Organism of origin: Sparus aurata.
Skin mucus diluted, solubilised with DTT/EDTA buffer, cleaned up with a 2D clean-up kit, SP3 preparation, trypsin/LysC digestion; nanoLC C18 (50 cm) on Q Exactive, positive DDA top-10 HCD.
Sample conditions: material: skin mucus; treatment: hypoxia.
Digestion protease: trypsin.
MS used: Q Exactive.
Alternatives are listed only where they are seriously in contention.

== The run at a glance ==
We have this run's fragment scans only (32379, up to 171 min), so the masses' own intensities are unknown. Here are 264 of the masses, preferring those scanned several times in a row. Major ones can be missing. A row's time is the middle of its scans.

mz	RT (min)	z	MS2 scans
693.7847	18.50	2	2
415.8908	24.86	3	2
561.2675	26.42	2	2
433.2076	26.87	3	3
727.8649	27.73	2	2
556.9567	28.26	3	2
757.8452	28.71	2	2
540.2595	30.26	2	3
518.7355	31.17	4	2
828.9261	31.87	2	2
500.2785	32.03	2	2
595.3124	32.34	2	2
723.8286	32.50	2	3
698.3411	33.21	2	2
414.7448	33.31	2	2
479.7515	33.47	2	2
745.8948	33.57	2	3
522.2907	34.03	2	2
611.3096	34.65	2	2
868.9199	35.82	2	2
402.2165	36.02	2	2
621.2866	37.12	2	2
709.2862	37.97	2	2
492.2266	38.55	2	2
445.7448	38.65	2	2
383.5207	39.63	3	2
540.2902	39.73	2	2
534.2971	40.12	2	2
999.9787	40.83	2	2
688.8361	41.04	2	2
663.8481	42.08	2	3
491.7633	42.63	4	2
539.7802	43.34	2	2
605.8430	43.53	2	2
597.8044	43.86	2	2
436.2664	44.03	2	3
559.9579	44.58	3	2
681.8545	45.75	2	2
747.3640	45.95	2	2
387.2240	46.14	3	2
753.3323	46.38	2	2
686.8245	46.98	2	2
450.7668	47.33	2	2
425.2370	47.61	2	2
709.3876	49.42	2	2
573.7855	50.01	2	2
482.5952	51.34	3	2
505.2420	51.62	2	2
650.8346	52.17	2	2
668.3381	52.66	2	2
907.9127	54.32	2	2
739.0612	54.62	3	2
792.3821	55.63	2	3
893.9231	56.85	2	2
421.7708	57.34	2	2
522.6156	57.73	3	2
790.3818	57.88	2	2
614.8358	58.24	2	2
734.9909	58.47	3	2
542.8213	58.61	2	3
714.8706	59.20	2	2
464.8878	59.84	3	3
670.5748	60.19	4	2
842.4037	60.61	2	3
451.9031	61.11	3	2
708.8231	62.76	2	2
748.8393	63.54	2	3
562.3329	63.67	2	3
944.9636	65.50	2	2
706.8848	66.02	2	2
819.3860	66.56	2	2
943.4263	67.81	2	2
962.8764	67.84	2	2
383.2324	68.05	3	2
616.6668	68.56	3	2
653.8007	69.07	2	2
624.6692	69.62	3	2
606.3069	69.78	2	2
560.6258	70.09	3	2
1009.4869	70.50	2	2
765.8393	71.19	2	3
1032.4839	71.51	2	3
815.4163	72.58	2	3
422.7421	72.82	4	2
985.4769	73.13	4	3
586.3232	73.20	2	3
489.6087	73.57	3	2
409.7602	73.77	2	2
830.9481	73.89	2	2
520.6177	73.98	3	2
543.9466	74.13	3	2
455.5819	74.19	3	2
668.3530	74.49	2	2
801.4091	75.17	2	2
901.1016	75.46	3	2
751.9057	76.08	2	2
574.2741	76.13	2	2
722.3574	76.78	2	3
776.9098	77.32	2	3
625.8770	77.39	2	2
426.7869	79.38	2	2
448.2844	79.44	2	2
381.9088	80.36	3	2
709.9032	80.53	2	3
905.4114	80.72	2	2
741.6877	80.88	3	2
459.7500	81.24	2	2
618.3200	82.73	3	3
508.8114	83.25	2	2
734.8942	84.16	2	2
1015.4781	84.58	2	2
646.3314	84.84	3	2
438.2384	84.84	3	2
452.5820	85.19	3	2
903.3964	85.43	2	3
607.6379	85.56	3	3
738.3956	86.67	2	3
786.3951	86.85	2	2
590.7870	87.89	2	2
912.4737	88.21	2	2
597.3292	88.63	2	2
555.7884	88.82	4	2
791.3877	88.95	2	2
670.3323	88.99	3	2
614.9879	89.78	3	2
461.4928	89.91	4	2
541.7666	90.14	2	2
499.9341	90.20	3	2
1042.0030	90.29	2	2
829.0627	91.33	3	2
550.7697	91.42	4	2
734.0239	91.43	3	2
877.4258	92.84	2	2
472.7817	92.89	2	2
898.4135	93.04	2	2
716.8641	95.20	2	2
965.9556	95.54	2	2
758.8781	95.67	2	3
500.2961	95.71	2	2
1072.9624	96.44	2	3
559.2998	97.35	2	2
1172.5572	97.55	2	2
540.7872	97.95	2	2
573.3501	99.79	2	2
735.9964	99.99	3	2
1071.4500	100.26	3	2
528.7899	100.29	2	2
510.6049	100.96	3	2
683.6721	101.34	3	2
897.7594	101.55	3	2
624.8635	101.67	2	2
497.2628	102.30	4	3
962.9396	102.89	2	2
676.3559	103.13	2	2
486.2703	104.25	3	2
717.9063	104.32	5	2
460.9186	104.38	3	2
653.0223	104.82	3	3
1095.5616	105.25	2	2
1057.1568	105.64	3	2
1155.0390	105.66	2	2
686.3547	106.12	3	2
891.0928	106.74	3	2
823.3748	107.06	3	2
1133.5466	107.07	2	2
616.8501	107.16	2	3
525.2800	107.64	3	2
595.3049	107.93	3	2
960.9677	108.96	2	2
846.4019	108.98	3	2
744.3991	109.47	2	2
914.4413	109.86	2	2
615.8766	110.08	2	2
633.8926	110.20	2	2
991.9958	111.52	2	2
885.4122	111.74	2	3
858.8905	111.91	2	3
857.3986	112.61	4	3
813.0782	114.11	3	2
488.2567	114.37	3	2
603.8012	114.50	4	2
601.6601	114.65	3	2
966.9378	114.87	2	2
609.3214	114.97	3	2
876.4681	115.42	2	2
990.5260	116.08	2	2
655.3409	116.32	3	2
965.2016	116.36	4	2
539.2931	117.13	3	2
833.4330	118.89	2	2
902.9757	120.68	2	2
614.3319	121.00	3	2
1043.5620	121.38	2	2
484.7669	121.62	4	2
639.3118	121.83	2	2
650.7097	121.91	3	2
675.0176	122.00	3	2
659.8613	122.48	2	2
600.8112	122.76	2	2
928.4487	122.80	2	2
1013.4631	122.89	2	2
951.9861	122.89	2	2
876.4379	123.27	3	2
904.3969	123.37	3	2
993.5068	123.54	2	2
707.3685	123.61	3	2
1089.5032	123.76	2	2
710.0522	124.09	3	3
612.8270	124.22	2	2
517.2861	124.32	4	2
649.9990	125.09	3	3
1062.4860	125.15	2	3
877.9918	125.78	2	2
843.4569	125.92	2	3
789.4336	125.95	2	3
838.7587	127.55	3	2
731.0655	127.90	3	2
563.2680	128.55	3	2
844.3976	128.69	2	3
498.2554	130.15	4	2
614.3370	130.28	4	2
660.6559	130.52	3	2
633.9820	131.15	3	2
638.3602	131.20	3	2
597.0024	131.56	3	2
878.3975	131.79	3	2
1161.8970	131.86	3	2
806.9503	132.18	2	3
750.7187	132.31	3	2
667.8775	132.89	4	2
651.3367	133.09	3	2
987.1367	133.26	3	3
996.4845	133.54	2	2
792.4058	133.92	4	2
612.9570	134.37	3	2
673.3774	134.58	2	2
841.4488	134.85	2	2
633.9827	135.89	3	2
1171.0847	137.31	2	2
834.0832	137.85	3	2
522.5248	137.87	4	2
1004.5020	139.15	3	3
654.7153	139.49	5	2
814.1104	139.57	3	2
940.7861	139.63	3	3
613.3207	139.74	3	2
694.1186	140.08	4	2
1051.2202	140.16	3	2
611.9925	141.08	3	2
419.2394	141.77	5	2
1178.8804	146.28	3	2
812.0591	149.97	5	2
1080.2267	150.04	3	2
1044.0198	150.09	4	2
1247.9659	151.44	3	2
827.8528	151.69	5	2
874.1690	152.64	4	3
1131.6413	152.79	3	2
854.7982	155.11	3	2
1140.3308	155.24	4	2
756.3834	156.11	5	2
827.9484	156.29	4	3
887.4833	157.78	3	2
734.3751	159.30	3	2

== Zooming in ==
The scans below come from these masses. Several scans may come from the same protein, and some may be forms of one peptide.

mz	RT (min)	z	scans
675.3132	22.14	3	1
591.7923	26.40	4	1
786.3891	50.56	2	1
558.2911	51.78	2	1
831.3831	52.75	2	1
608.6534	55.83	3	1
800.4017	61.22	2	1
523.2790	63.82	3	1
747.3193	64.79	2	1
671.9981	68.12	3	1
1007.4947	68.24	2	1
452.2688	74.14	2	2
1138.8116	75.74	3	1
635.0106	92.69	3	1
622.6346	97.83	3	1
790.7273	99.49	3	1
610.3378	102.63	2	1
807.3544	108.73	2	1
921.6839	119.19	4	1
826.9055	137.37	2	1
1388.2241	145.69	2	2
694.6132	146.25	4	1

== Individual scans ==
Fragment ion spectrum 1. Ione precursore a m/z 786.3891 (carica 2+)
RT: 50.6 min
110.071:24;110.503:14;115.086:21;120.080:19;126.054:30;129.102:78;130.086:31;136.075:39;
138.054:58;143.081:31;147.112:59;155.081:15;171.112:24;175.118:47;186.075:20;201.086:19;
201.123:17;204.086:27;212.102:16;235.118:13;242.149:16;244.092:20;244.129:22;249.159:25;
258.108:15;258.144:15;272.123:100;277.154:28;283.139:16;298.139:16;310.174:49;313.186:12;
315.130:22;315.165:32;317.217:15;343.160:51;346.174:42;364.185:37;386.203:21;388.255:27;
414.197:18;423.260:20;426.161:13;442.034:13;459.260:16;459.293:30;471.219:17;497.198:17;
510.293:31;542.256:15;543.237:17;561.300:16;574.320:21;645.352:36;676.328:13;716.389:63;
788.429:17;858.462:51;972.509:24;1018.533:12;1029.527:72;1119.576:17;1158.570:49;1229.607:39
Top candidate: GDVAAEGNAAAADAAAVK
Match probability: 0.99
Alternative assignments: n/a
Marked peaks: 147.112 -> y1 | 317.217 -> y3 | 388.255 -> y4 | 459.293 -> y5 | 574.320 -> y6 | 645.352 -> y7 | 716.389 -> y8 | 858.462 -> y10 | 972.509 -> y11 | 1029.527 -> y12 | 1158.570 -> y13 | 1229.607 -> y14 | 272.123 -> b3 | 343.160 -> b4 | 414.197 -> b5 | 543.237 -> b6 | 129.102 -> y1-H2O | 130.086 -> y1-NH3 | 244.129 -> a3 | 315.165 -> a4 | 386.203 -> a5 | 242.149 -> internal-VAA | 258.108 -> internal-AEG | 313.186 -> internal-AAAV

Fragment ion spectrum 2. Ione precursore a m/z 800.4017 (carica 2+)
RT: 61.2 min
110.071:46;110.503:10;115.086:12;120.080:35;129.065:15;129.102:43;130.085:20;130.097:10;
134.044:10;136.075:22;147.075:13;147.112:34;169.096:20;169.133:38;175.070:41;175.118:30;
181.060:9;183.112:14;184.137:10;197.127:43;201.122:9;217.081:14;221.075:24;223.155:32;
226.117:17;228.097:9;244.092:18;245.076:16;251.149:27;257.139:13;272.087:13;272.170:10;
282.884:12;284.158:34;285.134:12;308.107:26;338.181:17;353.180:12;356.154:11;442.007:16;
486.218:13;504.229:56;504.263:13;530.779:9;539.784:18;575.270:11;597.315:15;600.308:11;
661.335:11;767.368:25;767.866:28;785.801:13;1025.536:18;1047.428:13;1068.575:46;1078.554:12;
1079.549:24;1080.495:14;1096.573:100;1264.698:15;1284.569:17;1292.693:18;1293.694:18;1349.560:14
Top candidate: KSLPEQVGADLDGDR
Match probability: 0.20
Alternative assignments: PAGAQPC[Carbamidomethyl]GVTSATARR, 0.05
More than one peptide fits the precursor and some of the fragments.
Marked peaks for the leading candidate: 175.118 -> y1 | 575.270 -> y5 | 1025.536 -> b10 | 504.263 -> b10-H2O 2+

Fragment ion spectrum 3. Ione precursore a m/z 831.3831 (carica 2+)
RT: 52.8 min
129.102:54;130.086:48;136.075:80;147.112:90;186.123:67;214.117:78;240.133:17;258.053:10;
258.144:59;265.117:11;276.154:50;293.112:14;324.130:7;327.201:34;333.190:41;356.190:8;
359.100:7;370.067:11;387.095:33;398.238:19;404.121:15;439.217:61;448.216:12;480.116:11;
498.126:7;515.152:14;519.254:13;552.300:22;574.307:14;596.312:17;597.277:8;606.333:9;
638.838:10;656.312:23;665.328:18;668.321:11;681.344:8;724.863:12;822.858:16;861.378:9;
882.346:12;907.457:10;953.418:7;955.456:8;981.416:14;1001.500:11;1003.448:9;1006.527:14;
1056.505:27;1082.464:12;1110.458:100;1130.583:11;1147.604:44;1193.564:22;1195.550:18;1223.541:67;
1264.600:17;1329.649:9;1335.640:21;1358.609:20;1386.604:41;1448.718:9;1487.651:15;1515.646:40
Top candidate: no confident match
Part of the spectrum fits: NVIAAHTEAVHADWK, charge 2, m/z 831.42; its peaks: 147.112 -> y1 | 214.117 -> b2 | 327.201 -> b3 | 333.190 -> y2 | 398.238 -> b4 | 448.216 -> y3 | 519.254 -> y4 | 606.333 -> b6 | 656.312 -> y5 | 1006.527 -> b10 | 1056.505 -> y9 | 1193.564 -> y10 | 1264.600 -> y11 | 1329.649 -> b13 | 1335.640 -> y12

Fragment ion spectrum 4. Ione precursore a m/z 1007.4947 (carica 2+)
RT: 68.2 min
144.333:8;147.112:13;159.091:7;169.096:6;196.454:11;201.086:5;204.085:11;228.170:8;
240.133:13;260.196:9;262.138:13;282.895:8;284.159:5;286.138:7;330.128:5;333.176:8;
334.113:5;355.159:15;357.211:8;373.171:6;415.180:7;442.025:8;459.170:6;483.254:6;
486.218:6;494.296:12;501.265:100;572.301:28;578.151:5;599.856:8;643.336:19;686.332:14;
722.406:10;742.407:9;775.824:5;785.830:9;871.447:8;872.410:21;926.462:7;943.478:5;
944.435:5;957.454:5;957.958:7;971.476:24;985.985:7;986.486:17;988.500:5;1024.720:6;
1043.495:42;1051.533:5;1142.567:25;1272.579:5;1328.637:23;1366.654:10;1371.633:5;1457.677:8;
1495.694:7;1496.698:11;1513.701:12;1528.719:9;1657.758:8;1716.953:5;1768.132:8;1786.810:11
Top candidate: VKEEAEWVGDEVAAPAADK
Match probability: 0.99
Alternative assignments: n/a
Marked peaks: 147.112 -> y1 | 262.138 -> y2 | 333.176 -> y3 | 501.265 -> y5 | 572.301 -> y6 | 643.336 -> y7 | 742.407 -> y8 | 871.447 -> y9 | 986.486 -> y10 | 1043.495 -> y11 | 1142.567 -> y12 | 1328.637 -> y13 | 1457.677 -> y14 | 1528.719 -> y15 | 1657.758 -> y16 | 1786.810 -> y17 | 957.958 -> y18 2+ | 228.170 -> b2 | 357.211 -> b3 | 686.332 -> b6 | 872.410 -> b7 | 971.476 -> b8 | 1272.579 -> b11 | 1371.633 -> b12 | 1513.701 -> b14 | 483.254 -> y5-H2O | 1495.694 -> b14-H2O | 1496.698 -> b14-NH3 | 943.478 -> a8 | 169.096 -> internal-AP | 201.086 -> internal-EA | 240.133 -> internal-AAP | 330.128 -> internal-EEA | 355.159 -> internal-PAAD | 415.180 -> internal-DEVA | 459.170 -> internal-EEAE | 159.091 -> immonium W

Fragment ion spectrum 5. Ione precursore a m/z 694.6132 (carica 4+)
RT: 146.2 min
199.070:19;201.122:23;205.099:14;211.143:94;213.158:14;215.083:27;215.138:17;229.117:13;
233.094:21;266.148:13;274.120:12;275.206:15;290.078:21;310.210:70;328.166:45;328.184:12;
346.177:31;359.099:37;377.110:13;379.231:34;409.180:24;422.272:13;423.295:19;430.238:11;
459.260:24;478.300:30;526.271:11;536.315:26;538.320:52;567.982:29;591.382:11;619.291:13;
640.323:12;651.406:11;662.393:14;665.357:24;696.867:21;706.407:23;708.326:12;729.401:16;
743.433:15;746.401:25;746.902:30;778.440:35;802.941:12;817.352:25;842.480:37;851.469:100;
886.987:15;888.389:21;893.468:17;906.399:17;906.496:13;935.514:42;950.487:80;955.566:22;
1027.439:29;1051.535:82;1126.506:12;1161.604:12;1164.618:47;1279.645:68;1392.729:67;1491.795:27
Top candidate: MTLLC[Carbamidomethyl]ESAPAPLVLDLTGDLENFKK
Match probability: 0.99
Alternative assignments: n/a
Marked peaks: 275.206 -> y2 | 422.272 -> y3 | 536.315 -> y4 | 665.357 -> y5 | 778.440 -> y6 | 893.468 -> y7 | 950.487 -> y8 | 1051.535 -> y9 | 526.271 -> y9 2+ | 1164.618 -> y10 | 1279.645 -> y11 | 640.323 -> y11 2+ | 1392.729 -> y12 | 696.867 -> y12 2+ | 1491.795 -> y13 | 746.401 -> y13 2+ | 802.941 -> y14 2+ | 851.469 -> y15 2+ | 567.982 -> y15 3+ | 886.987 -> y16 2+ | 935.514 -> y17 2+ | 233.094 -> b2 | 346.177 -> b3 | 459.260 -> b4 | 619.291 -> b5 | 906.399 -> b8 | 215.083 -> b2-H2O | 328.166 -> b3-H2O | 817.352 -> b7-H2O | 888.389 -> b8-H2O | 205.099 -> a2 | 201.122 -> internal-LD-CO | 211.143 -> internal-PL | 213.158 -> internal-LV | 215.138 -> internal-TL | 229.117 -> internal-LD | 266.148 -> internal-PAP | 274.120 -> internal-LC[Carbamidomethyl] | 290.078 -> internal-C[Carbamidomethyl]E | 310.210 -> internal-PLV | 328.184 -> internal-VLD | 359.099 -> internal-C[Carbamidomethyl]ES-H2O | 377.110 -> internal-C[Carbamidomethyl]ES | 379.231 -> internal-PAPL | 423.295 -> internal-PLVL | 478.300 -> internal-PAPLV | 538.320 -> internal-PLVLD | 591.382 -> internal-PAPLVL | 651.406 -> internal-PLVLDL | 746.902 -> y13 2+ M+1

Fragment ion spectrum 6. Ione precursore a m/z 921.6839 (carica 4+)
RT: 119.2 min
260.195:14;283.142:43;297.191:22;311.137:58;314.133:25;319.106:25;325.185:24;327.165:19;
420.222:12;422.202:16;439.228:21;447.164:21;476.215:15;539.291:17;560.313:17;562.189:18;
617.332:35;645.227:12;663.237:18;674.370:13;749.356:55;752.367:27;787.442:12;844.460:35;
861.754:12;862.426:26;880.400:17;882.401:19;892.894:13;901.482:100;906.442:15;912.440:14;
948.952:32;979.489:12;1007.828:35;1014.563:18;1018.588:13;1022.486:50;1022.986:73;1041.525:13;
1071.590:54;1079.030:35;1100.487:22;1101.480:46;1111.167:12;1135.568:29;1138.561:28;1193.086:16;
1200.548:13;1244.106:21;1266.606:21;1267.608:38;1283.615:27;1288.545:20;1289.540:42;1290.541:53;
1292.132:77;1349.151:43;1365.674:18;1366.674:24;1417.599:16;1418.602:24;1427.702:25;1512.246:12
Top candidate: SC[Carbamidomethyl]AQDTPAGVNPTDLIFSNEEQHRDNIGVEELK
Match probability: 0.90
Alternative assignments: n/a
Marked peaks: 260.195 -> y2 | 674.370 -> y6 | 787.442 -> y7 | 948.952 -> y16 2+ | 1022.486 -> y17 2+ | 1079.030 -> y18 2+ | 1135.568 -> y19 2+ | 1193.086 -> y20 2+ | 1292.132 -> y22 2+ | 861.754 -> y22 3+ | 1349.151 -> y23 2+ | 1007.828 -> y27 3+ | 1041.525 -> y28 3+ | 319.106 -> b3 | 447.164 -> b4 | 562.189 -> b5 | 663.237 -> b6 | 1283.615 -> y22-NH3 2+ | 645.227 -> b6-H2O | 314.133 -> internal-DTP | 325.185 -> internal-PAGV | 327.165 -> internal-TPAG | 439.228 -> internal-PAGVN | 1022.986 -> y17 2+ M+1
Probably co-isolated: YFIQGMGYMPSASMTR, charge 2, m/z 920.42; its peaks: 311.137 -> b2 | 749.356 -> y7 | 880.400 -> y8 | 1100.487 -> y10 | 1288.545 -> y12

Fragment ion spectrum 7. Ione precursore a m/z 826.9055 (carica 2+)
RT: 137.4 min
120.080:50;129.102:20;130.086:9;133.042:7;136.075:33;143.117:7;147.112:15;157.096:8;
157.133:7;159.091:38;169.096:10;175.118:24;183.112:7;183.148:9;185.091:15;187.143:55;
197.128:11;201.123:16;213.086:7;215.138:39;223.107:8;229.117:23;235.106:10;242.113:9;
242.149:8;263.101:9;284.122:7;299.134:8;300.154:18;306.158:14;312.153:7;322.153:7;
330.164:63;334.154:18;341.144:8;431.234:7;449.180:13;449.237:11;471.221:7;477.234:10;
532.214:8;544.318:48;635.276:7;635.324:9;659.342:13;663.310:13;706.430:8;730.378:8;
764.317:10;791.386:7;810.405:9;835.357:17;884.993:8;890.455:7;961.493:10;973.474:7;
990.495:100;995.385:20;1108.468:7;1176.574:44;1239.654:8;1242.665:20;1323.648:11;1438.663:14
Top candidate: TLDFWYPADLQQR
Match probability: 0.99
Alternative assignments: n/a
Marked peaks: 175.118 -> y1 | 431.234 -> y3 | 544.318 -> y4 | 659.342 -> y5 | 730.378 -> y6 | 990.495 -> y8 | 1176.574 -> y9 | 1323.648 -> y10 | 1438.663 -> y11 | 215.138 -> b2 | 330.164 -> b3 | 477.234 -> b4 | 663.310 -> b5 | 810.405 -> y7-NH3 | 973.474 -> y8-NH3 | 197.128 -> b2-H2O | 312.153 -> b3-H2O | 187.143 -> a2 | 449.237 -> a4 | 169.096 -> internal-PA | 201.123 -> internal-LD-CO | 229.117 -> internal-LD | 235.106 -> internal-DF-CO | 242.149 -> internal-LQ | 263.101 -> internal-DF | 284.122 -> internal-PAD | 300.154 -> internal-ADL | 306.158 -> internal-FW-CO | 334.154 -> internal-FW | 449.180 -> internal-DFW | 120.080 -> immonium F | 136.075 -> immonium Y | 159.091 -> immonium W

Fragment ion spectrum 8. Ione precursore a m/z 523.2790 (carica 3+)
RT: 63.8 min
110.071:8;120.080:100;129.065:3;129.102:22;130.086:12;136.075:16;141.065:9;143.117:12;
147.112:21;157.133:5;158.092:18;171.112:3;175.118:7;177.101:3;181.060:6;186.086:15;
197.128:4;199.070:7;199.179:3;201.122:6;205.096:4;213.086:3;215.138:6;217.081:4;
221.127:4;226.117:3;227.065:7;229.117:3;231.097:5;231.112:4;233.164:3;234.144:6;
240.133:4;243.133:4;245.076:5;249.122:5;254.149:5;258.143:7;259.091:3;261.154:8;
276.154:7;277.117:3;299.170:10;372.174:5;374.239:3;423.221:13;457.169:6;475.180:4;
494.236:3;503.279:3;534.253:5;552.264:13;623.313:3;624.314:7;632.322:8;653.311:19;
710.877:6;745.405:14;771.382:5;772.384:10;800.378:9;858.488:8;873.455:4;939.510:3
Top candidate: FGLESHAHTIQISK
Match probability: 0.90
Alternative assignments: n/a
Marked peaks: 147.112 -> y1 | 234.144 -> y2 | 710.877 -> y13 2+ | 205.096 -> b2 | 534.253 -> b5 | 129.102 -> y1-H2O | 130.086 -> y1-NH3 | 177.101 -> a2 | 110.071 -> immonium H | 120.080 -> immonium F

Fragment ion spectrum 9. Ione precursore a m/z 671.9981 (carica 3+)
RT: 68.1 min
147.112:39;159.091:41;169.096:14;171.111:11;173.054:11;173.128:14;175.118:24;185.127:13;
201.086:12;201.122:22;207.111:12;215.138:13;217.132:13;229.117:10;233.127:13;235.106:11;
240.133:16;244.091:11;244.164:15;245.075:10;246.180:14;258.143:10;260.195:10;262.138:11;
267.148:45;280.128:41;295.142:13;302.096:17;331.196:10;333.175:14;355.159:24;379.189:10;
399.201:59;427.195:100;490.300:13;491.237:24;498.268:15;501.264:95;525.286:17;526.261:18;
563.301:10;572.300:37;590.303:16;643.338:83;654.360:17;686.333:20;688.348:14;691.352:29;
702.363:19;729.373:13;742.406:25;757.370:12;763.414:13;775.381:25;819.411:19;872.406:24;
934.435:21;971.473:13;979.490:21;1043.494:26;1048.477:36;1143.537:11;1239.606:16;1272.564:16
The same neutral mass as scan 4, in a different charge state and at about the same time. Shared peaks include scan 4's y1, y2, y3, y5, y6, y7, y8 and y11.
Top candidate: VKEEAEWVGDEVAAPAADK
Match probability: 0.98
Alternative assignments: n/a
Marked peaks: 147.112 -> y1 | 262.138 -> y2 | 333.175 -> y3 | 501.264 -> y5 | 572.300 -> y6 | 643.338 -> y7 | 742.406 -> y8 | 1043.494 -> y11 | 686.333 -> b6 | 872.406 -> b7 | 971.473 -> b8 | 1272.564 -> b11 | 934.435 -> b18 2+ | 240.133 -> internal-AAP | 302.096 -> internal-GDE | 355.159 -> internal-PAAD | 159.091 -> immonium W

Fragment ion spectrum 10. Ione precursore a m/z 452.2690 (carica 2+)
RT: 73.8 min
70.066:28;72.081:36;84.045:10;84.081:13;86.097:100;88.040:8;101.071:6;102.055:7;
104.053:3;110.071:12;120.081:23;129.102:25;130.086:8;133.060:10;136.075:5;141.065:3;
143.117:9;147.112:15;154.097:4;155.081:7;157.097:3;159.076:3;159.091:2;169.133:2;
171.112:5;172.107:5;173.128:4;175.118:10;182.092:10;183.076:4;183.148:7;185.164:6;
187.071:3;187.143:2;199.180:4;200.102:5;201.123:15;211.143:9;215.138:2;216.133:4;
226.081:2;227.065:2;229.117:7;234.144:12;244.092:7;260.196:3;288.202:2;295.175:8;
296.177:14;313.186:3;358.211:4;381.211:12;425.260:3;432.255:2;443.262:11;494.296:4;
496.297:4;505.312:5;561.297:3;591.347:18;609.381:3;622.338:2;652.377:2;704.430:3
Top candidate: QALPLFSK
Match probability: 0.99
Alternative assignments: n/a
Marked peaks: 147.112 -> y1 | 234.144 -> y2 | 381.211 -> y3 | 494.296 -> y4 | 591.347 -> y5 | 296.177 -> y5 2+ | 704.430 -> y6 | 200.102 -> b2 | 313.186 -> b3 | 129.102 -> y1-H2O | 130.086 -> y1-NH3 | 216.133 -> y2-H2O | 182.092 -> b2-H2O | 183.076 -> b2-NH3 | 295.175 -> b3-H2O | 505.312 -> b5-H2O | 652.377 -> b6-H2O | 101.071 -> a1 | 172.107 -> a2 | 443.262 -> precursor-H2O 2+ | 183.148 -> internal-LP-CO | 211.143 -> internal-LP | 358.211 -> internal-PLF | 70.066 -> immonium P | 84.045 -> immonium Q-NH3 | 84.081 -> immonium K-NH3 | 86.097 -> immonium L/I | 120.081 -> immonium F

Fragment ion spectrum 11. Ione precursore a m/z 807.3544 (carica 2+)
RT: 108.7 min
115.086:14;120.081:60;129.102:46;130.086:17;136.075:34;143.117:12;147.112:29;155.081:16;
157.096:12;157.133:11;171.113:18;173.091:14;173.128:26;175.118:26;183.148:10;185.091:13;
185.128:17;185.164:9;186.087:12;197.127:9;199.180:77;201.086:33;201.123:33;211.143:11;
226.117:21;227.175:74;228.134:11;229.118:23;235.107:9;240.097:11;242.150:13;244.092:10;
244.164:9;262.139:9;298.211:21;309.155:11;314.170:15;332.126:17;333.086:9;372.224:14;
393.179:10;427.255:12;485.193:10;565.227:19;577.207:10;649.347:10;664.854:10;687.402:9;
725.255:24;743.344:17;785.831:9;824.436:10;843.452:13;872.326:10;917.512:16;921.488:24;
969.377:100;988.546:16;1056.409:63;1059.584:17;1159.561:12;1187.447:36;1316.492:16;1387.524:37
Top candidate: LLAEMSPFC[Carbamidomethyl]GDMDK
Match probability: 0.99
Alternative assignments: n/a
Marked peaks: 147.112 -> y1 | 262.139 -> y2 | 393.179 -> y3 | 565.227 -> y5 | 725.255 -> y6 | 872.326 -> y7 | 969.377 -> y8 | 485.193 -> y8 2+ | 1056.409 -> y9 | 1187.447 -> y10 | 1316.492 -> y11 | 1387.524 -> y12 | 227.175 -> b2 | 298.211 -> b3 | 427.255 -> b4 | 129.102 -> y1-H2O | 130.086 -> y1-NH3 | 199.180 -> a2 | 157.096 -> internal-SP-CO | 157.133 -> internal-LA-CO | 173.091 -> internal-AE-CO | 185.091 -> internal-SP | 185.128 -> internal-LA | 201.086 -> internal-AE | 314.170 -> internal-LAE | 332.126 -> internal-AEM | 333.086 -> internal-C[Carbamidomethyl]GD | 577.207 -> internal-PFC[Carbamidomethyl]GD | 120.081 -> immonium F

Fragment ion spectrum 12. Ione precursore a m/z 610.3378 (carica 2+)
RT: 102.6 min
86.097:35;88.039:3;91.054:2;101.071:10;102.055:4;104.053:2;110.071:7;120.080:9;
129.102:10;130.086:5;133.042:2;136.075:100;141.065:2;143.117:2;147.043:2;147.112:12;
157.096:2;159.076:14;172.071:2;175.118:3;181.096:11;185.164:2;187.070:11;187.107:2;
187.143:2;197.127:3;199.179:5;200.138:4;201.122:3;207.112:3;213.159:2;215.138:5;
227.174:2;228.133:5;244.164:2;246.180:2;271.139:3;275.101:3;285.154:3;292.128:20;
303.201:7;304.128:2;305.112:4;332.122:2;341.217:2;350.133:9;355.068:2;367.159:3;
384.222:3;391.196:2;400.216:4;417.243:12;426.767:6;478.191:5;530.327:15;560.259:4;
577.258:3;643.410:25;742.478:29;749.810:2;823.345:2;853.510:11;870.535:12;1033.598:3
Top candidate: DAYQVILNGVK
Match probability: 0.99
Alternative assignments: n/a
Marked peaks: 147.112 -> y1 | 246.180 -> y2 | 303.201 -> y3 | 417.243 -> y4 | 530.327 -> y5 | 643.410 -> y6 | 742.478 -> y7 | 870.535 -> y8 | 1033.598 -> y9 | 187.070 -> b2 | 350.133 -> b3 | 478.191 -> b4 | 577.258 -> b5 | 129.102 -> y1-H2O | 130.086 -> y1-NH3 | 400.216 -> y4-NH3 | 853.510 -> y8-NH3 | 332.122 -> b3-H2O | 88.039 -> a1 | 159.076 -> a2 | 157.096 -> internal-GV | 172.071 -> internal-NG | 185.164 -> internal-VI-CO | 199.179 -> internal-IL-CO | 200.138 -> internal-QV-CO | 213.159 -> internal-VI | 227.174 -> internal-IL | 228.133 -> internal-QV | 271.139 -> internal-NGV | 285.154 -> internal-LNG | 292.128 -> internal-YQ | 341.217 -> internal-QVI | 384.222 -> internal-LNGV | 391.196 -> internal-YQV | 86.097 -> immonium L/I | 101.071 -> immonium Q | 136.075 -> immonium Y

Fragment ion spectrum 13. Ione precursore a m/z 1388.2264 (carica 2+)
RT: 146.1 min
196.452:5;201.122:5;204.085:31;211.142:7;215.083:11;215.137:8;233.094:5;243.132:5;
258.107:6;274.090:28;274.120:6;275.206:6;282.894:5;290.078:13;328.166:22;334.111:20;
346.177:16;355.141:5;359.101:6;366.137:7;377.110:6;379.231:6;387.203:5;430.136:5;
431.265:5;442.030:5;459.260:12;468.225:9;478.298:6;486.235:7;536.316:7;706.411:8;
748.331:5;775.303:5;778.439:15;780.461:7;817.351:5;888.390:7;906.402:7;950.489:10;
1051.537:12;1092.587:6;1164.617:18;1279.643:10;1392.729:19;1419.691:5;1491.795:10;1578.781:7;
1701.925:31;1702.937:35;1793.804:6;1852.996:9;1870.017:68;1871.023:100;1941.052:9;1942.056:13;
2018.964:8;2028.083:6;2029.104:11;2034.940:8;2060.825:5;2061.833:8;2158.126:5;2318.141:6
Same neutral mass as scan 5, at another charge and at about the same time. The peaks in common include scan 5's y4, y6, y8, y9, y10, y11, y12 and y13.
Top candidate: MTLLC[Carbamidomethyl]ESAPAPLVLDLTGDLENFKK
Match probability: 0.90
Alternative assignments: n/a
Marked peaks: 275.206 -> y2 | 536.316 -> y4 | 778.439 -> y6 | 950.489 -> y8 | 1051.537 -> y9 | 1164.617 -> y10 | 1279.643 -> y11 | 1392.729 -> y12 | 1491.795 -> y13 | 1701.925 -> y15 | 1870.017 -> y17 | 1941.052 -> y18 | 2028.083 -> y19 | 233.094 -> b2 | 346.177 -> b3 | 459.260 -> b4 | 748.331 -> b6 | 906.402 -> b8 | 1852.996 -> y17-NH3 | 215.083 -> b2-H2O | 328.166 -> b3-H2O | 817.351 -> b7-H2O | 888.390 -> b8-H2O | 431.265 -> a4 | 211.142 -> internal-PL | 215.137 -> internal-TL | 243.132 -> internal-LE | 274.120 -> internal-LC[Carbamidomethyl] | 290.078 -> internal-C[Carbamidomethyl]E | 359.101 -> internal-C[Carbamidomethyl]ES-H2O | 377.110 -> internal-C[Carbamidomethyl]ES | 379.231 -> internal-PAPL | 387.203 -> internal-LLC[Carbamidomethyl] | 478.298 -> internal-PAPLV | 1702.937 -> y15 M+1 | 1871.023 -> y17 M+1 | 1942.056 -> y18 M+1 | 2029.104 -> y19 M+1

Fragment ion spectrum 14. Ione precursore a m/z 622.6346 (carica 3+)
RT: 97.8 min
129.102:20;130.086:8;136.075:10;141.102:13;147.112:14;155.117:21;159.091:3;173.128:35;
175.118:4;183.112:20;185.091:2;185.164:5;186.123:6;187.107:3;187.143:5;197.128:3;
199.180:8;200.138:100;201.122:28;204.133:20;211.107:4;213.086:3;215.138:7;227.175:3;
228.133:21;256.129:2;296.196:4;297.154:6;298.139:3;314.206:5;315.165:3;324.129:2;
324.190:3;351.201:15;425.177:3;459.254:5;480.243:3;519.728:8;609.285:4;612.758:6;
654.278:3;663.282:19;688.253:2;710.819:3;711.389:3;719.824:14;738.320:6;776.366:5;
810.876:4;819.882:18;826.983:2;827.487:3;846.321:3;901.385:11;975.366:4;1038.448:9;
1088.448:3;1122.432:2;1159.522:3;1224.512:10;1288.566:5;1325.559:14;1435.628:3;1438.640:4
Top candidate: NISLLTGEHYEEEFGK
Match probability: 0.99
Alternative assignments: n/a
Marked peaks: 147.112 -> y1 | 204.133 -> y2 | 351.201 -> y3 | 480.243 -> y4 | 609.285 -> y5 | 738.320 -> y6 | 901.385 -> y7 | 1038.448 -> y8 | 519.728 -> y8 2+ | 1224.512 -> y10 | 612.758 -> y10 2+ | 1325.559 -> y11 | 663.282 -> y11 2+ | 1438.640 -> y12 | 719.824 -> y12 2+ | 776.366 -> y13 2+ | 819.882 -> y14 2+ | 228.133 -> b2 | 315.165 -> b3 | 129.102 -> y1-H2O | 130.086 -> y1-NH3 | 186.123 -> y2-H2O | 187.107 -> y2-NH3 | 654.278 -> y11-H2O 2+ | 710.819 -> y12-H2O 2+ | 810.876 -> y14-H2O 2+ | 211.107 -> b2-NH3 | 297.154 -> b3-H2O | 298.139 -> b3-NH3 | 200.138 -> a2 | 173.128 -> internal-IS-CO | 183.112 -> internal-IS-H2O | 187.143 -> internal-LT-CO | 197.128 -> internal-LT-H2O | 199.180 -> internal-LL-CO | 201.122 -> internal-IS | 215.138 -> internal-LT | 227.175 -> internal-LL | 296.196 -> internal-ISL-H2O | 314.206 -> internal-ISL | 324.129 -> internal-GEH | 425.177 -> internal-TGEH | 136.075 -> immonium Y

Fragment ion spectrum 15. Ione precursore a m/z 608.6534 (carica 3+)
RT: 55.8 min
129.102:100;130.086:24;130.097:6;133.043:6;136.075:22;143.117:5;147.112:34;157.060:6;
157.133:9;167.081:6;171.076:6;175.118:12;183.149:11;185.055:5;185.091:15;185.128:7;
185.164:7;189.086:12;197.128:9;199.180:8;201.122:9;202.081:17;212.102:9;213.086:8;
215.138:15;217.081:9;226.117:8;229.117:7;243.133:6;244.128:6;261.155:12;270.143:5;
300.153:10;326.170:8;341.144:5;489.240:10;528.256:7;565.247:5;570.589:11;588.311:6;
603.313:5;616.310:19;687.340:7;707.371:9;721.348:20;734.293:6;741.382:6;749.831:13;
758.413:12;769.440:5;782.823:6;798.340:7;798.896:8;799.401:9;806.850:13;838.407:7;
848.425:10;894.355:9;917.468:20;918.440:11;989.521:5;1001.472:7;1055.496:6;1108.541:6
Top candidate: KVDLALEHC[Carbamidomethyl]GLVNNNK
Match probability: 0.99
Alternative assignments: n/a
Marked peaks: 147.112 -> y1 | 261.155 -> y2 | 489.240 -> y4 | 588.311 -> y5 | 758.413 -> y7 | 918.440 -> y8 | 1055.496 -> y9 | 528.256 -> y9 2+ | 741.382 -> y13 2+ | 798.896 -> y14 2+ | 848.425 -> y15 2+ | 769.440 -> b7 | 129.102 -> y1-H2O | 130.086 -> y1-NH3 | 244.128 -> y2-NH3 | 326.170 -> b3-NH3 | 300.153 -> internal-DLA | 133.043 -> immonium C(cam) | 799.401 -> y14 2+ M+1

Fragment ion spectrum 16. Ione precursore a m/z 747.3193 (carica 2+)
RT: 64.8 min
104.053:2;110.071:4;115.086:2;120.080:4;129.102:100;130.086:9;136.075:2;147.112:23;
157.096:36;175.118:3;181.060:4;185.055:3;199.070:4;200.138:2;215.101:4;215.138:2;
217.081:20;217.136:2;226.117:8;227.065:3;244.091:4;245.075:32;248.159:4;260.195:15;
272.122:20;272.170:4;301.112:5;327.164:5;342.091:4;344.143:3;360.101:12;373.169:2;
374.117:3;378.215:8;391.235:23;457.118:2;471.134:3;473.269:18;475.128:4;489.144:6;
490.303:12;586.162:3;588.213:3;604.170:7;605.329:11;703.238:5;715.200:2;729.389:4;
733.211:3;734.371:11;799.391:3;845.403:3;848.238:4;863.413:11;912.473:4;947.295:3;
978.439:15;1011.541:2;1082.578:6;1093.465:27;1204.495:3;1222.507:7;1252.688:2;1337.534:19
Top candidate: GVDEDDEEDVMLK
Match probability: 0.99
Alternative assignments: n/a
Marked peaks: 147.112 -> y1 | 260.195 -> y2 | 391.235 -> y3 | 490.303 -> y4 | 605.329 -> y5 | 734.371 -> y6 | 863.413 -> y7 | 978.439 -> y8 | 1093.465 -> y9 | 1222.507 -> y10 | 1337.534 -> y11 | 157.096 -> b2 | 272.122 -> b3 | 130.086 -> y1-NH3 | 845.403 -> y7-H2O | 1204.495 -> y10-H2O | 129.102 -> a2 | 215.101 -> internal-VD | 217.081 -> internal-DE-CO | 227.065 -> internal-DE-H2O | 245.075 -> internal-DE | 342.091 -> internal-DED-H2O | 344.143 -> internal-VDE | 360.101 -> internal-DED | 374.117 -> internal-DEE | 475.128 -> internal-DEDD | 489.144 -> internal-EDDE | 104.053 -> immonium M

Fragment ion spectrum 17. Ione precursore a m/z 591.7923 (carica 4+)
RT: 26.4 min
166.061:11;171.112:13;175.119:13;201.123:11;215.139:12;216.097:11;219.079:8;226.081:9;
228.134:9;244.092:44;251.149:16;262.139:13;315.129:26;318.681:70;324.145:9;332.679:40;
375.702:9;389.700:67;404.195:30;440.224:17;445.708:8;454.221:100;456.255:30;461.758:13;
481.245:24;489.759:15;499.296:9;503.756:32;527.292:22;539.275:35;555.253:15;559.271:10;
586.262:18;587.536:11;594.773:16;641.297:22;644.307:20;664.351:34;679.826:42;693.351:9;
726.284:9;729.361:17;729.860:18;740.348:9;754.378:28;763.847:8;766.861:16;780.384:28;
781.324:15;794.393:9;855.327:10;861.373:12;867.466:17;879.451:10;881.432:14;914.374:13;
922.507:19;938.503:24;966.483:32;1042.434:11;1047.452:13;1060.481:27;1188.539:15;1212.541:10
Top candidate: AIRDAHNEVAVQGQC[Carbamidomethyl]RPEADK
Match probability: 0.99
Alternative assignments: n/a
Marked peaks: 262.139 -> y2 | 559.271 -> y5 | 1060.481 -> y9 | 1188.539 -> y10 | 594.773 -> y10 2+ | 644.307 -> y11 2+ | 679.826 -> y12 2+ | 729.361 -> y13 2+ | 456.255 -> b4 | 527.292 -> b5 | 664.351 -> b6 | 332.679 -> b6 2+ | 389.700 -> b7 2+ | 454.221 -> b8 2+ | 503.756 -> b9 2+ | 539.275 -> b10 2+ | 586.262 -> y10-NH3 2+ | 445.708 -> b8-NH3 2+ | 499.296 -> a5 | 587.536 -> precursor-NH3 4+ | 171.112 -> internal-VA | 216.097 -> internal-NE-CO | 226.081 -> internal-NE-H2O | 228.134 -> internal-VQ | 244.092 -> internal-NE | 729.860 -> y13 2+ M+1
Probably co-isolated: AM[Oxidation]SVSSSSSGIR, charge 2, m/z 592.78; its peaks: 175.119 -> y1 | 219.079 -> b2 | 693.351 -> y7 | 780.384 -> y8 | 879.451 -> y9 | 966.483 -> y10

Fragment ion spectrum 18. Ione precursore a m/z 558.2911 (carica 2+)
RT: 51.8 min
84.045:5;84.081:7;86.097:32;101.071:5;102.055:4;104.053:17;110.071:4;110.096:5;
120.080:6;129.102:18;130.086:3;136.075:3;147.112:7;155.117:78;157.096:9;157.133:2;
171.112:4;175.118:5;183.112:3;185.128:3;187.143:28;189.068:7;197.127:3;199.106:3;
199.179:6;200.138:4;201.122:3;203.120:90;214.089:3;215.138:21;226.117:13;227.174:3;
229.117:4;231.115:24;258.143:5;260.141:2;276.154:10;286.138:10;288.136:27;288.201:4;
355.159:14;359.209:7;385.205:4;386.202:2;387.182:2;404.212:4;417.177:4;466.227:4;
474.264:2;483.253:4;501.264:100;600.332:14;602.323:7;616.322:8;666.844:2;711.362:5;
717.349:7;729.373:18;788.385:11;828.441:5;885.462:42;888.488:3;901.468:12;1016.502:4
Top candidate: VMGVEVPQEK
Match probability: 0.99
Alternative assignments: n/a
Marked peaks: 147.112 -> y1 | 276.154 -> y2 | 404.212 -> y3 | 501.264 -> y4 | 600.332 -> y5 | 729.373 -> y6 | 828.441 -> y7 | 885.462 -> y8 | 1016.502 -> y9 | 231.115 -> b2 | 288.136 -> b3 | 129.102 -> y1-H2O | 130.086 -> y1-NH3 | 258.143 -> y2-H2O | 386.202 -> y3-H2O | 387.182 -> y3-NH3 | 483.253 -> y4-H2O | 711.362 -> y6-H2O | 203.120 -> a2 | 260.141 -> a3 | 157.096 -> internal-GV | 189.068 -> internal-MG | 197.127 -> internal-VP | 201.122 -> internal-VE-CO | 226.117 -> internal-PQ | 229.117 -> internal-VE | 286.138 -> internal-GVE | 355.159 -> internal-PQE | 385.205 -> internal-GVEV | 417.177 -> internal-MGVE | 84.045 -> immonium E-H2O | 84.081 -> immonium K-NH3 | 101.071 -> immonium Q | 102.055 -> immonium E | 104.053 -> immonium M

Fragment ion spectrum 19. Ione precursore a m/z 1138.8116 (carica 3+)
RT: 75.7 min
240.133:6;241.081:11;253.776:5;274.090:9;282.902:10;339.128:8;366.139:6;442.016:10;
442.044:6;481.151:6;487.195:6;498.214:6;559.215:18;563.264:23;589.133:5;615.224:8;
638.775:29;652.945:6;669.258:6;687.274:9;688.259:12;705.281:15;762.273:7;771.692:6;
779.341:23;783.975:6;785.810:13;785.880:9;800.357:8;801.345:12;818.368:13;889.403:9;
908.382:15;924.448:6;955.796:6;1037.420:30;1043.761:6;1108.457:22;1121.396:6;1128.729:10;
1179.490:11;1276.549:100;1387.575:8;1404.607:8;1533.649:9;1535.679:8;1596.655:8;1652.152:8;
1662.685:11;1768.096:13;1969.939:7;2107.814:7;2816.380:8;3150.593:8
Top candidate: QSASMAEIATEDGTTEEEEQPAAEESEGTEEK at M+1
Match probability: 0.90
Alternative assignments: n/a
Marked peaks: 563.264 -> y5 | 779.341 -> y7 | 908.382 -> y8 | 1037.420 -> y9 | 1108.457 -> y10 | 1179.490 -> y11 | 1276.549 -> y12 | 638.775 -> y12 2+ | 1404.607 -> y13 | 1533.649 -> y14 | 1662.685 -> y15 | 705.281 -> b7 | 818.368 -> b8 | 889.403 -> b9 | 1387.575 -> y13-NH3 | 487.195 -> b5-H2O | 559.215 -> b6-NH3 | 687.274 -> b7-H2O | 688.259 -> b7-NH3 | 800.357 -> b8-H2O | 801.345 -> b8-NH3 | 240.133 -> internal-PAA | 498.214 -> internal-PAAEE

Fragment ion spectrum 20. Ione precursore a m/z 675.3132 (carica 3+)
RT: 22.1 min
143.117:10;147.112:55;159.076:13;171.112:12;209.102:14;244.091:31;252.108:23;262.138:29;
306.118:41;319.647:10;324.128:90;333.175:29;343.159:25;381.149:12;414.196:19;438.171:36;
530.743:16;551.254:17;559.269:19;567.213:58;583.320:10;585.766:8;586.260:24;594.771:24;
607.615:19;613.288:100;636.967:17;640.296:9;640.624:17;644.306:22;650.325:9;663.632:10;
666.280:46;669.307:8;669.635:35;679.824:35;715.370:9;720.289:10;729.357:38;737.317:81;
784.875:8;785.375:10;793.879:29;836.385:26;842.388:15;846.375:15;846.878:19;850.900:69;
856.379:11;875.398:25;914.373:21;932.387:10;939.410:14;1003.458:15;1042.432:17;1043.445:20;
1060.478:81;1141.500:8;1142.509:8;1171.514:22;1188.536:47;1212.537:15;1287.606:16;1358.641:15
Against scan 17, the neutral mass is about 340.22 Da lighter. The peaks in common include scan 17's y2, y5, y9, y10, y10 2+, y11 2+, y12 2+ and y13 2+. Moved by the same mass: that scan's b6 to 324.128 (b3 here).
Top candidate: DAHNEVAVQGQC[Carbamidomethyl]RPEADK
Match probability: 0.99
Alternative assignments: n/a
Marked peaks: 147.112 -> y1 | 262.138 -> y2 | 333.175 -> y3 | 559.269 -> y5 | 715.370 -> y6 | 875.398 -> y7 | 1003.458 -> y8 | 1060.478 -> y9 | 530.743 -> y9 2+ | 1188.536 -> y10 | 594.771 -> y10 2+ | 1287.606 -> y11 | 644.306 -> y11 2+ | 1358.641 -> y12 | 679.824 -> y12 2+ | 729.357 -> y13 2+ | 793.879 -> y14 2+ | 850.900 -> y15 2+ | 613.288 -> y16 3+ | 636.967 -> y17 3+ | 324.128 -> b3 | 438.171 -> b4 | 567.213 -> b5 | 666.280 -> b6 | 737.317 -> b7 | 836.385 -> b8 | 846.375 -> b15 2+ | 939.410 -> b17 2+ | 1043.445 -> y9-NH3 | 1171.514 -> y10-NH3 | 585.766 -> y10-H2O 2+ | 586.260 -> y10-NH3 2+ | 784.875 -> y14-H2O 2+ | 842.388 -> y15-NH3 2+ | 306.118 -> b3-H2O | 720.289 -> b7-NH3 | 159.076 -> a2 | 669.307 -> precursor-H2O 3+ | 669.635 -> precursor-NH3 3+ | 143.117 -> internal-VA-CO | 171.112 -> internal-VA | 209.102 -> internal-AH | 244.091 -> internal-NE | 252.108 -> internal-HN | 343.159 -> internal-NEV | 381.149 -> internal-HNE | 414.196 -> internal-NEVA | 785.375 -> y14-H2O 2+ M+1 | 846.878 -> b15 2+ M+1

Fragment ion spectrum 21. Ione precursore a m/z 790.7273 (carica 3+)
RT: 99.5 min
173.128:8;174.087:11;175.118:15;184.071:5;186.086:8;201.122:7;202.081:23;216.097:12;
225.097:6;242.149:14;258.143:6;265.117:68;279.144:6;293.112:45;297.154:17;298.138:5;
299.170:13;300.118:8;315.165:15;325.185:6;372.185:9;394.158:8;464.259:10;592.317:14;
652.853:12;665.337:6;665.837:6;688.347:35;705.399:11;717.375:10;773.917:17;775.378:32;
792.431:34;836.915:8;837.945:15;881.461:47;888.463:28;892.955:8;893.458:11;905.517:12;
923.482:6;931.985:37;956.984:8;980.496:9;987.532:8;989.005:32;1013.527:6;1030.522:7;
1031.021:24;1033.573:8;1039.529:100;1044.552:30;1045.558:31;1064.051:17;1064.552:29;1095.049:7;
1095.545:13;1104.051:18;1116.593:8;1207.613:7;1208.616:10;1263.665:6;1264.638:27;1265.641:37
Top candidate: YETNTSQLERDQISLQAFAR
Match probability: 0.99
Alternative assignments: n/a
Marked peaks: 175.118 -> y1 | 464.259 -> y4 | 592.317 -> y5 | 705.399 -> y6 | 792.431 -> y7 | 905.517 -> y8 | 1033.573 -> y9 | 652.853 -> y11 2+ | 717.375 -> y12 2+ | 773.917 -> y13 2+ | 837.945 -> y14 2+ | 881.461 -> y15 2+ | 931.985 -> y16 2+ | 989.005 -> y17 2+ | 1039.529 -> y18 2+ | 1104.051 -> y19 2+ | 293.112 -> b2 | 394.158 -> b3 | 980.496 -> y17-NH3 2+ | 1030.522 -> y18-H2O 2+ | 1031.021 -> y18-NH3 2+ | 1095.049 -> y19-H2O 2+ | 1095.545 -> y19-NH3 2+ | 265.117 -> a2 | 173.128 -> internal-IS-CO | 201.122 -> internal-IS | 216.097 -> internal-TN | 242.149 -> internal-QL
Probably co-isolated: NSIGYGVLSPSDLEK, charge 2, m/z 789.91; its peaks: 202.081 -> b2 | 315.165 -> b3 | 372.185 -> b4 | 688.347 -> y6 | 775.378 -> y7 | 888.463 -> y8 | 987.532 -> y9 | 1044.552 -> y10 | 1207.613 -> y11 | 1264.638 -> y12

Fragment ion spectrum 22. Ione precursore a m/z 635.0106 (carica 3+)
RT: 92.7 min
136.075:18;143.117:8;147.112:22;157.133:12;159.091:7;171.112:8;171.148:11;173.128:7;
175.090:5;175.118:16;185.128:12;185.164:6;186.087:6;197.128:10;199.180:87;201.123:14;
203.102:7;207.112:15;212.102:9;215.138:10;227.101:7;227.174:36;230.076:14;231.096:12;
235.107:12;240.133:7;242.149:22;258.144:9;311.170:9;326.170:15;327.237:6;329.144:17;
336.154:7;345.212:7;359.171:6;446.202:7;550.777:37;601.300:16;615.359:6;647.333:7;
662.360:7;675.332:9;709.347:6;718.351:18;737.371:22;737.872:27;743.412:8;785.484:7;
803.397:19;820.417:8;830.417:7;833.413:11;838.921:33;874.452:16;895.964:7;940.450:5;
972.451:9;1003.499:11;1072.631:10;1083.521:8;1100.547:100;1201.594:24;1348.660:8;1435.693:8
Top candidate: ILAGLSFTPEMQNRPTK
Match probability: 0.99
Alternative assignments: n/a
Marked peaks: 147.112 -> y1 | 345.212 -> y3 | 615.359 -> y5 | 743.412 -> y6 | 874.452 -> y7 | 1003.499 -> y8 | 1100.547 -> y9 | 550.777 -> y9 2+ | 1201.594 -> y10 | 601.300 -> y10 2+ | 1348.660 -> y11 | 1435.693 -> y12 | 718.351 -> y12 2+ | 803.397 -> y14 2+ | 838.921 -> y15 2+ | 227.174 -> b2 | 1083.521 -> y9-NH3 | 709.347 -> y12-H2O 2+ | 199.180 -> a2 | 143.117 -> internal-GL-CO | 157.133 -> internal-LA-CO | 171.112 -> internal-GL | 173.128 -> internal-LS-CO | 185.128 -> internal-LA | 201.123 -> internal-LS | 207.112 -> internal-SF-CO | 227.101 -> internal-PE | 235.107 -> internal-SF | 240.133 -> internal-GLS-H2O | 242.149 -> internal-LAG | 258.144 -> internal-GLS | 336.154 -> internal-SFT

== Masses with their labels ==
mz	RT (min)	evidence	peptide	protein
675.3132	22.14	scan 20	DAHNEVAVQGQC[Carbamidomethyl]RPEADK	UCHL1
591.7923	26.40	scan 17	AIRDAHNEVAVQGQC[Carbamidomethyl]RPEADK	UCHL1
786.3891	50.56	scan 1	GDVAAEGNAAAADAAAVK	marcksl1b
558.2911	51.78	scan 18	VMGVEVPQEK	gstt1b
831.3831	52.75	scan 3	unknown	-
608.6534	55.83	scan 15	KVDLALEHC[Carbamidomethyl]GLVNNNK	PLCB3
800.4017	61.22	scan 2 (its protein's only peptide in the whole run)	KSLPEQVGADLDGDR (only a guess)	SLC44A1, if the peptide is right (rests on one peptide)
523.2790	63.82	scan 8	FGLESHAHTIQISK	ABCF1
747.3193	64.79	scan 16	GVDEDDEEDVMLK	ABCF1
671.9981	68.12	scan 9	VKEEAEWVGDEVAAPAADK	ABCF1
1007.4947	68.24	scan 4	VKEEAEWVGDEVAAPAADK	ABCF1
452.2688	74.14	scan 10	QALPLFSK	API5
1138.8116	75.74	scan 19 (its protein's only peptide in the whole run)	QSASMAEIATEDGTTEEEEQPAAEESEGTEEK at M+1	PPP1R37 (rests on one peptide)
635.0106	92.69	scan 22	ILAGLSFTPEMQNRPTK	ABCF1
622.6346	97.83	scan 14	NISLLTGEHYEEEFGK	gstt1b
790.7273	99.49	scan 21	YETNTSQLERDQISLQAFAR	PLCB3
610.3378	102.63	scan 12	DAYQVILNGVK	API5
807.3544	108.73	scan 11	LLAEMSPFC[Carbamidomethyl]GDMDK	API5
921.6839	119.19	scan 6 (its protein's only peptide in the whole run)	SC[Carbamidomethyl]AQDTPAGVNPTDLIFSNEEQHRDNIGVEELK	PPP1R37 (rests on one peptide)
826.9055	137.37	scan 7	TLDFWYPADLQQR	gstt1b
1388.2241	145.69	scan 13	MTLLC[Carbamidomethyl]ESAPAPLVLDLTGDLENFKK	ARHGDIA
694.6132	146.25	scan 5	MTLLC[Carbamidomethyl]ESAPAPLVLDLTGDLENFKK	ARHGDIA

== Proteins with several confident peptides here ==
- Scans 4, 8, 9, 16 and 22: 4 peptides of ATP-binding cassette sub-family F member 1 (ABCF1, A0A671U290). These scans cover residues 5-23, 76-88, 439-455 and 735-748 of its 851 residues.
- Scans 6 and 19: 2 peptides of Protein phosphatase 1 regulatory subunit 37 (PPP1R37, A0A671W347). These scans cover residues 93-125 and 652-683 of its 1182 residues.
- Scans 7, 14 and 18: 3 peptides of glutathione transferase (gstt1b, A0A671UWT7). These scans cover residues 32-47, 80-92 and 123-132 of its 241 residues.
- Scans 10, 11 and 12: 3 peptides of Apoptosis inhibitor 5 (API5, A0A671XXL9). These scans cover residues 28-38, 246-253 and 291-304 of its 535 residues.
- Scans 15 and 21: 2 peptides of 1-phosphatidylinositol 4,5-bisphosphate phosphodiesterase (PLCB3, A0A671Z142). These scans cover residues 186-201 and 281-300 of its 1262 residues.
- Scans 17 and 20: 2 peptides of Ubiquitin carboxyl-terminal hydrolase (UCHL1, A0A671YXK2). These scans cover residues 135-155 of its 220 residues.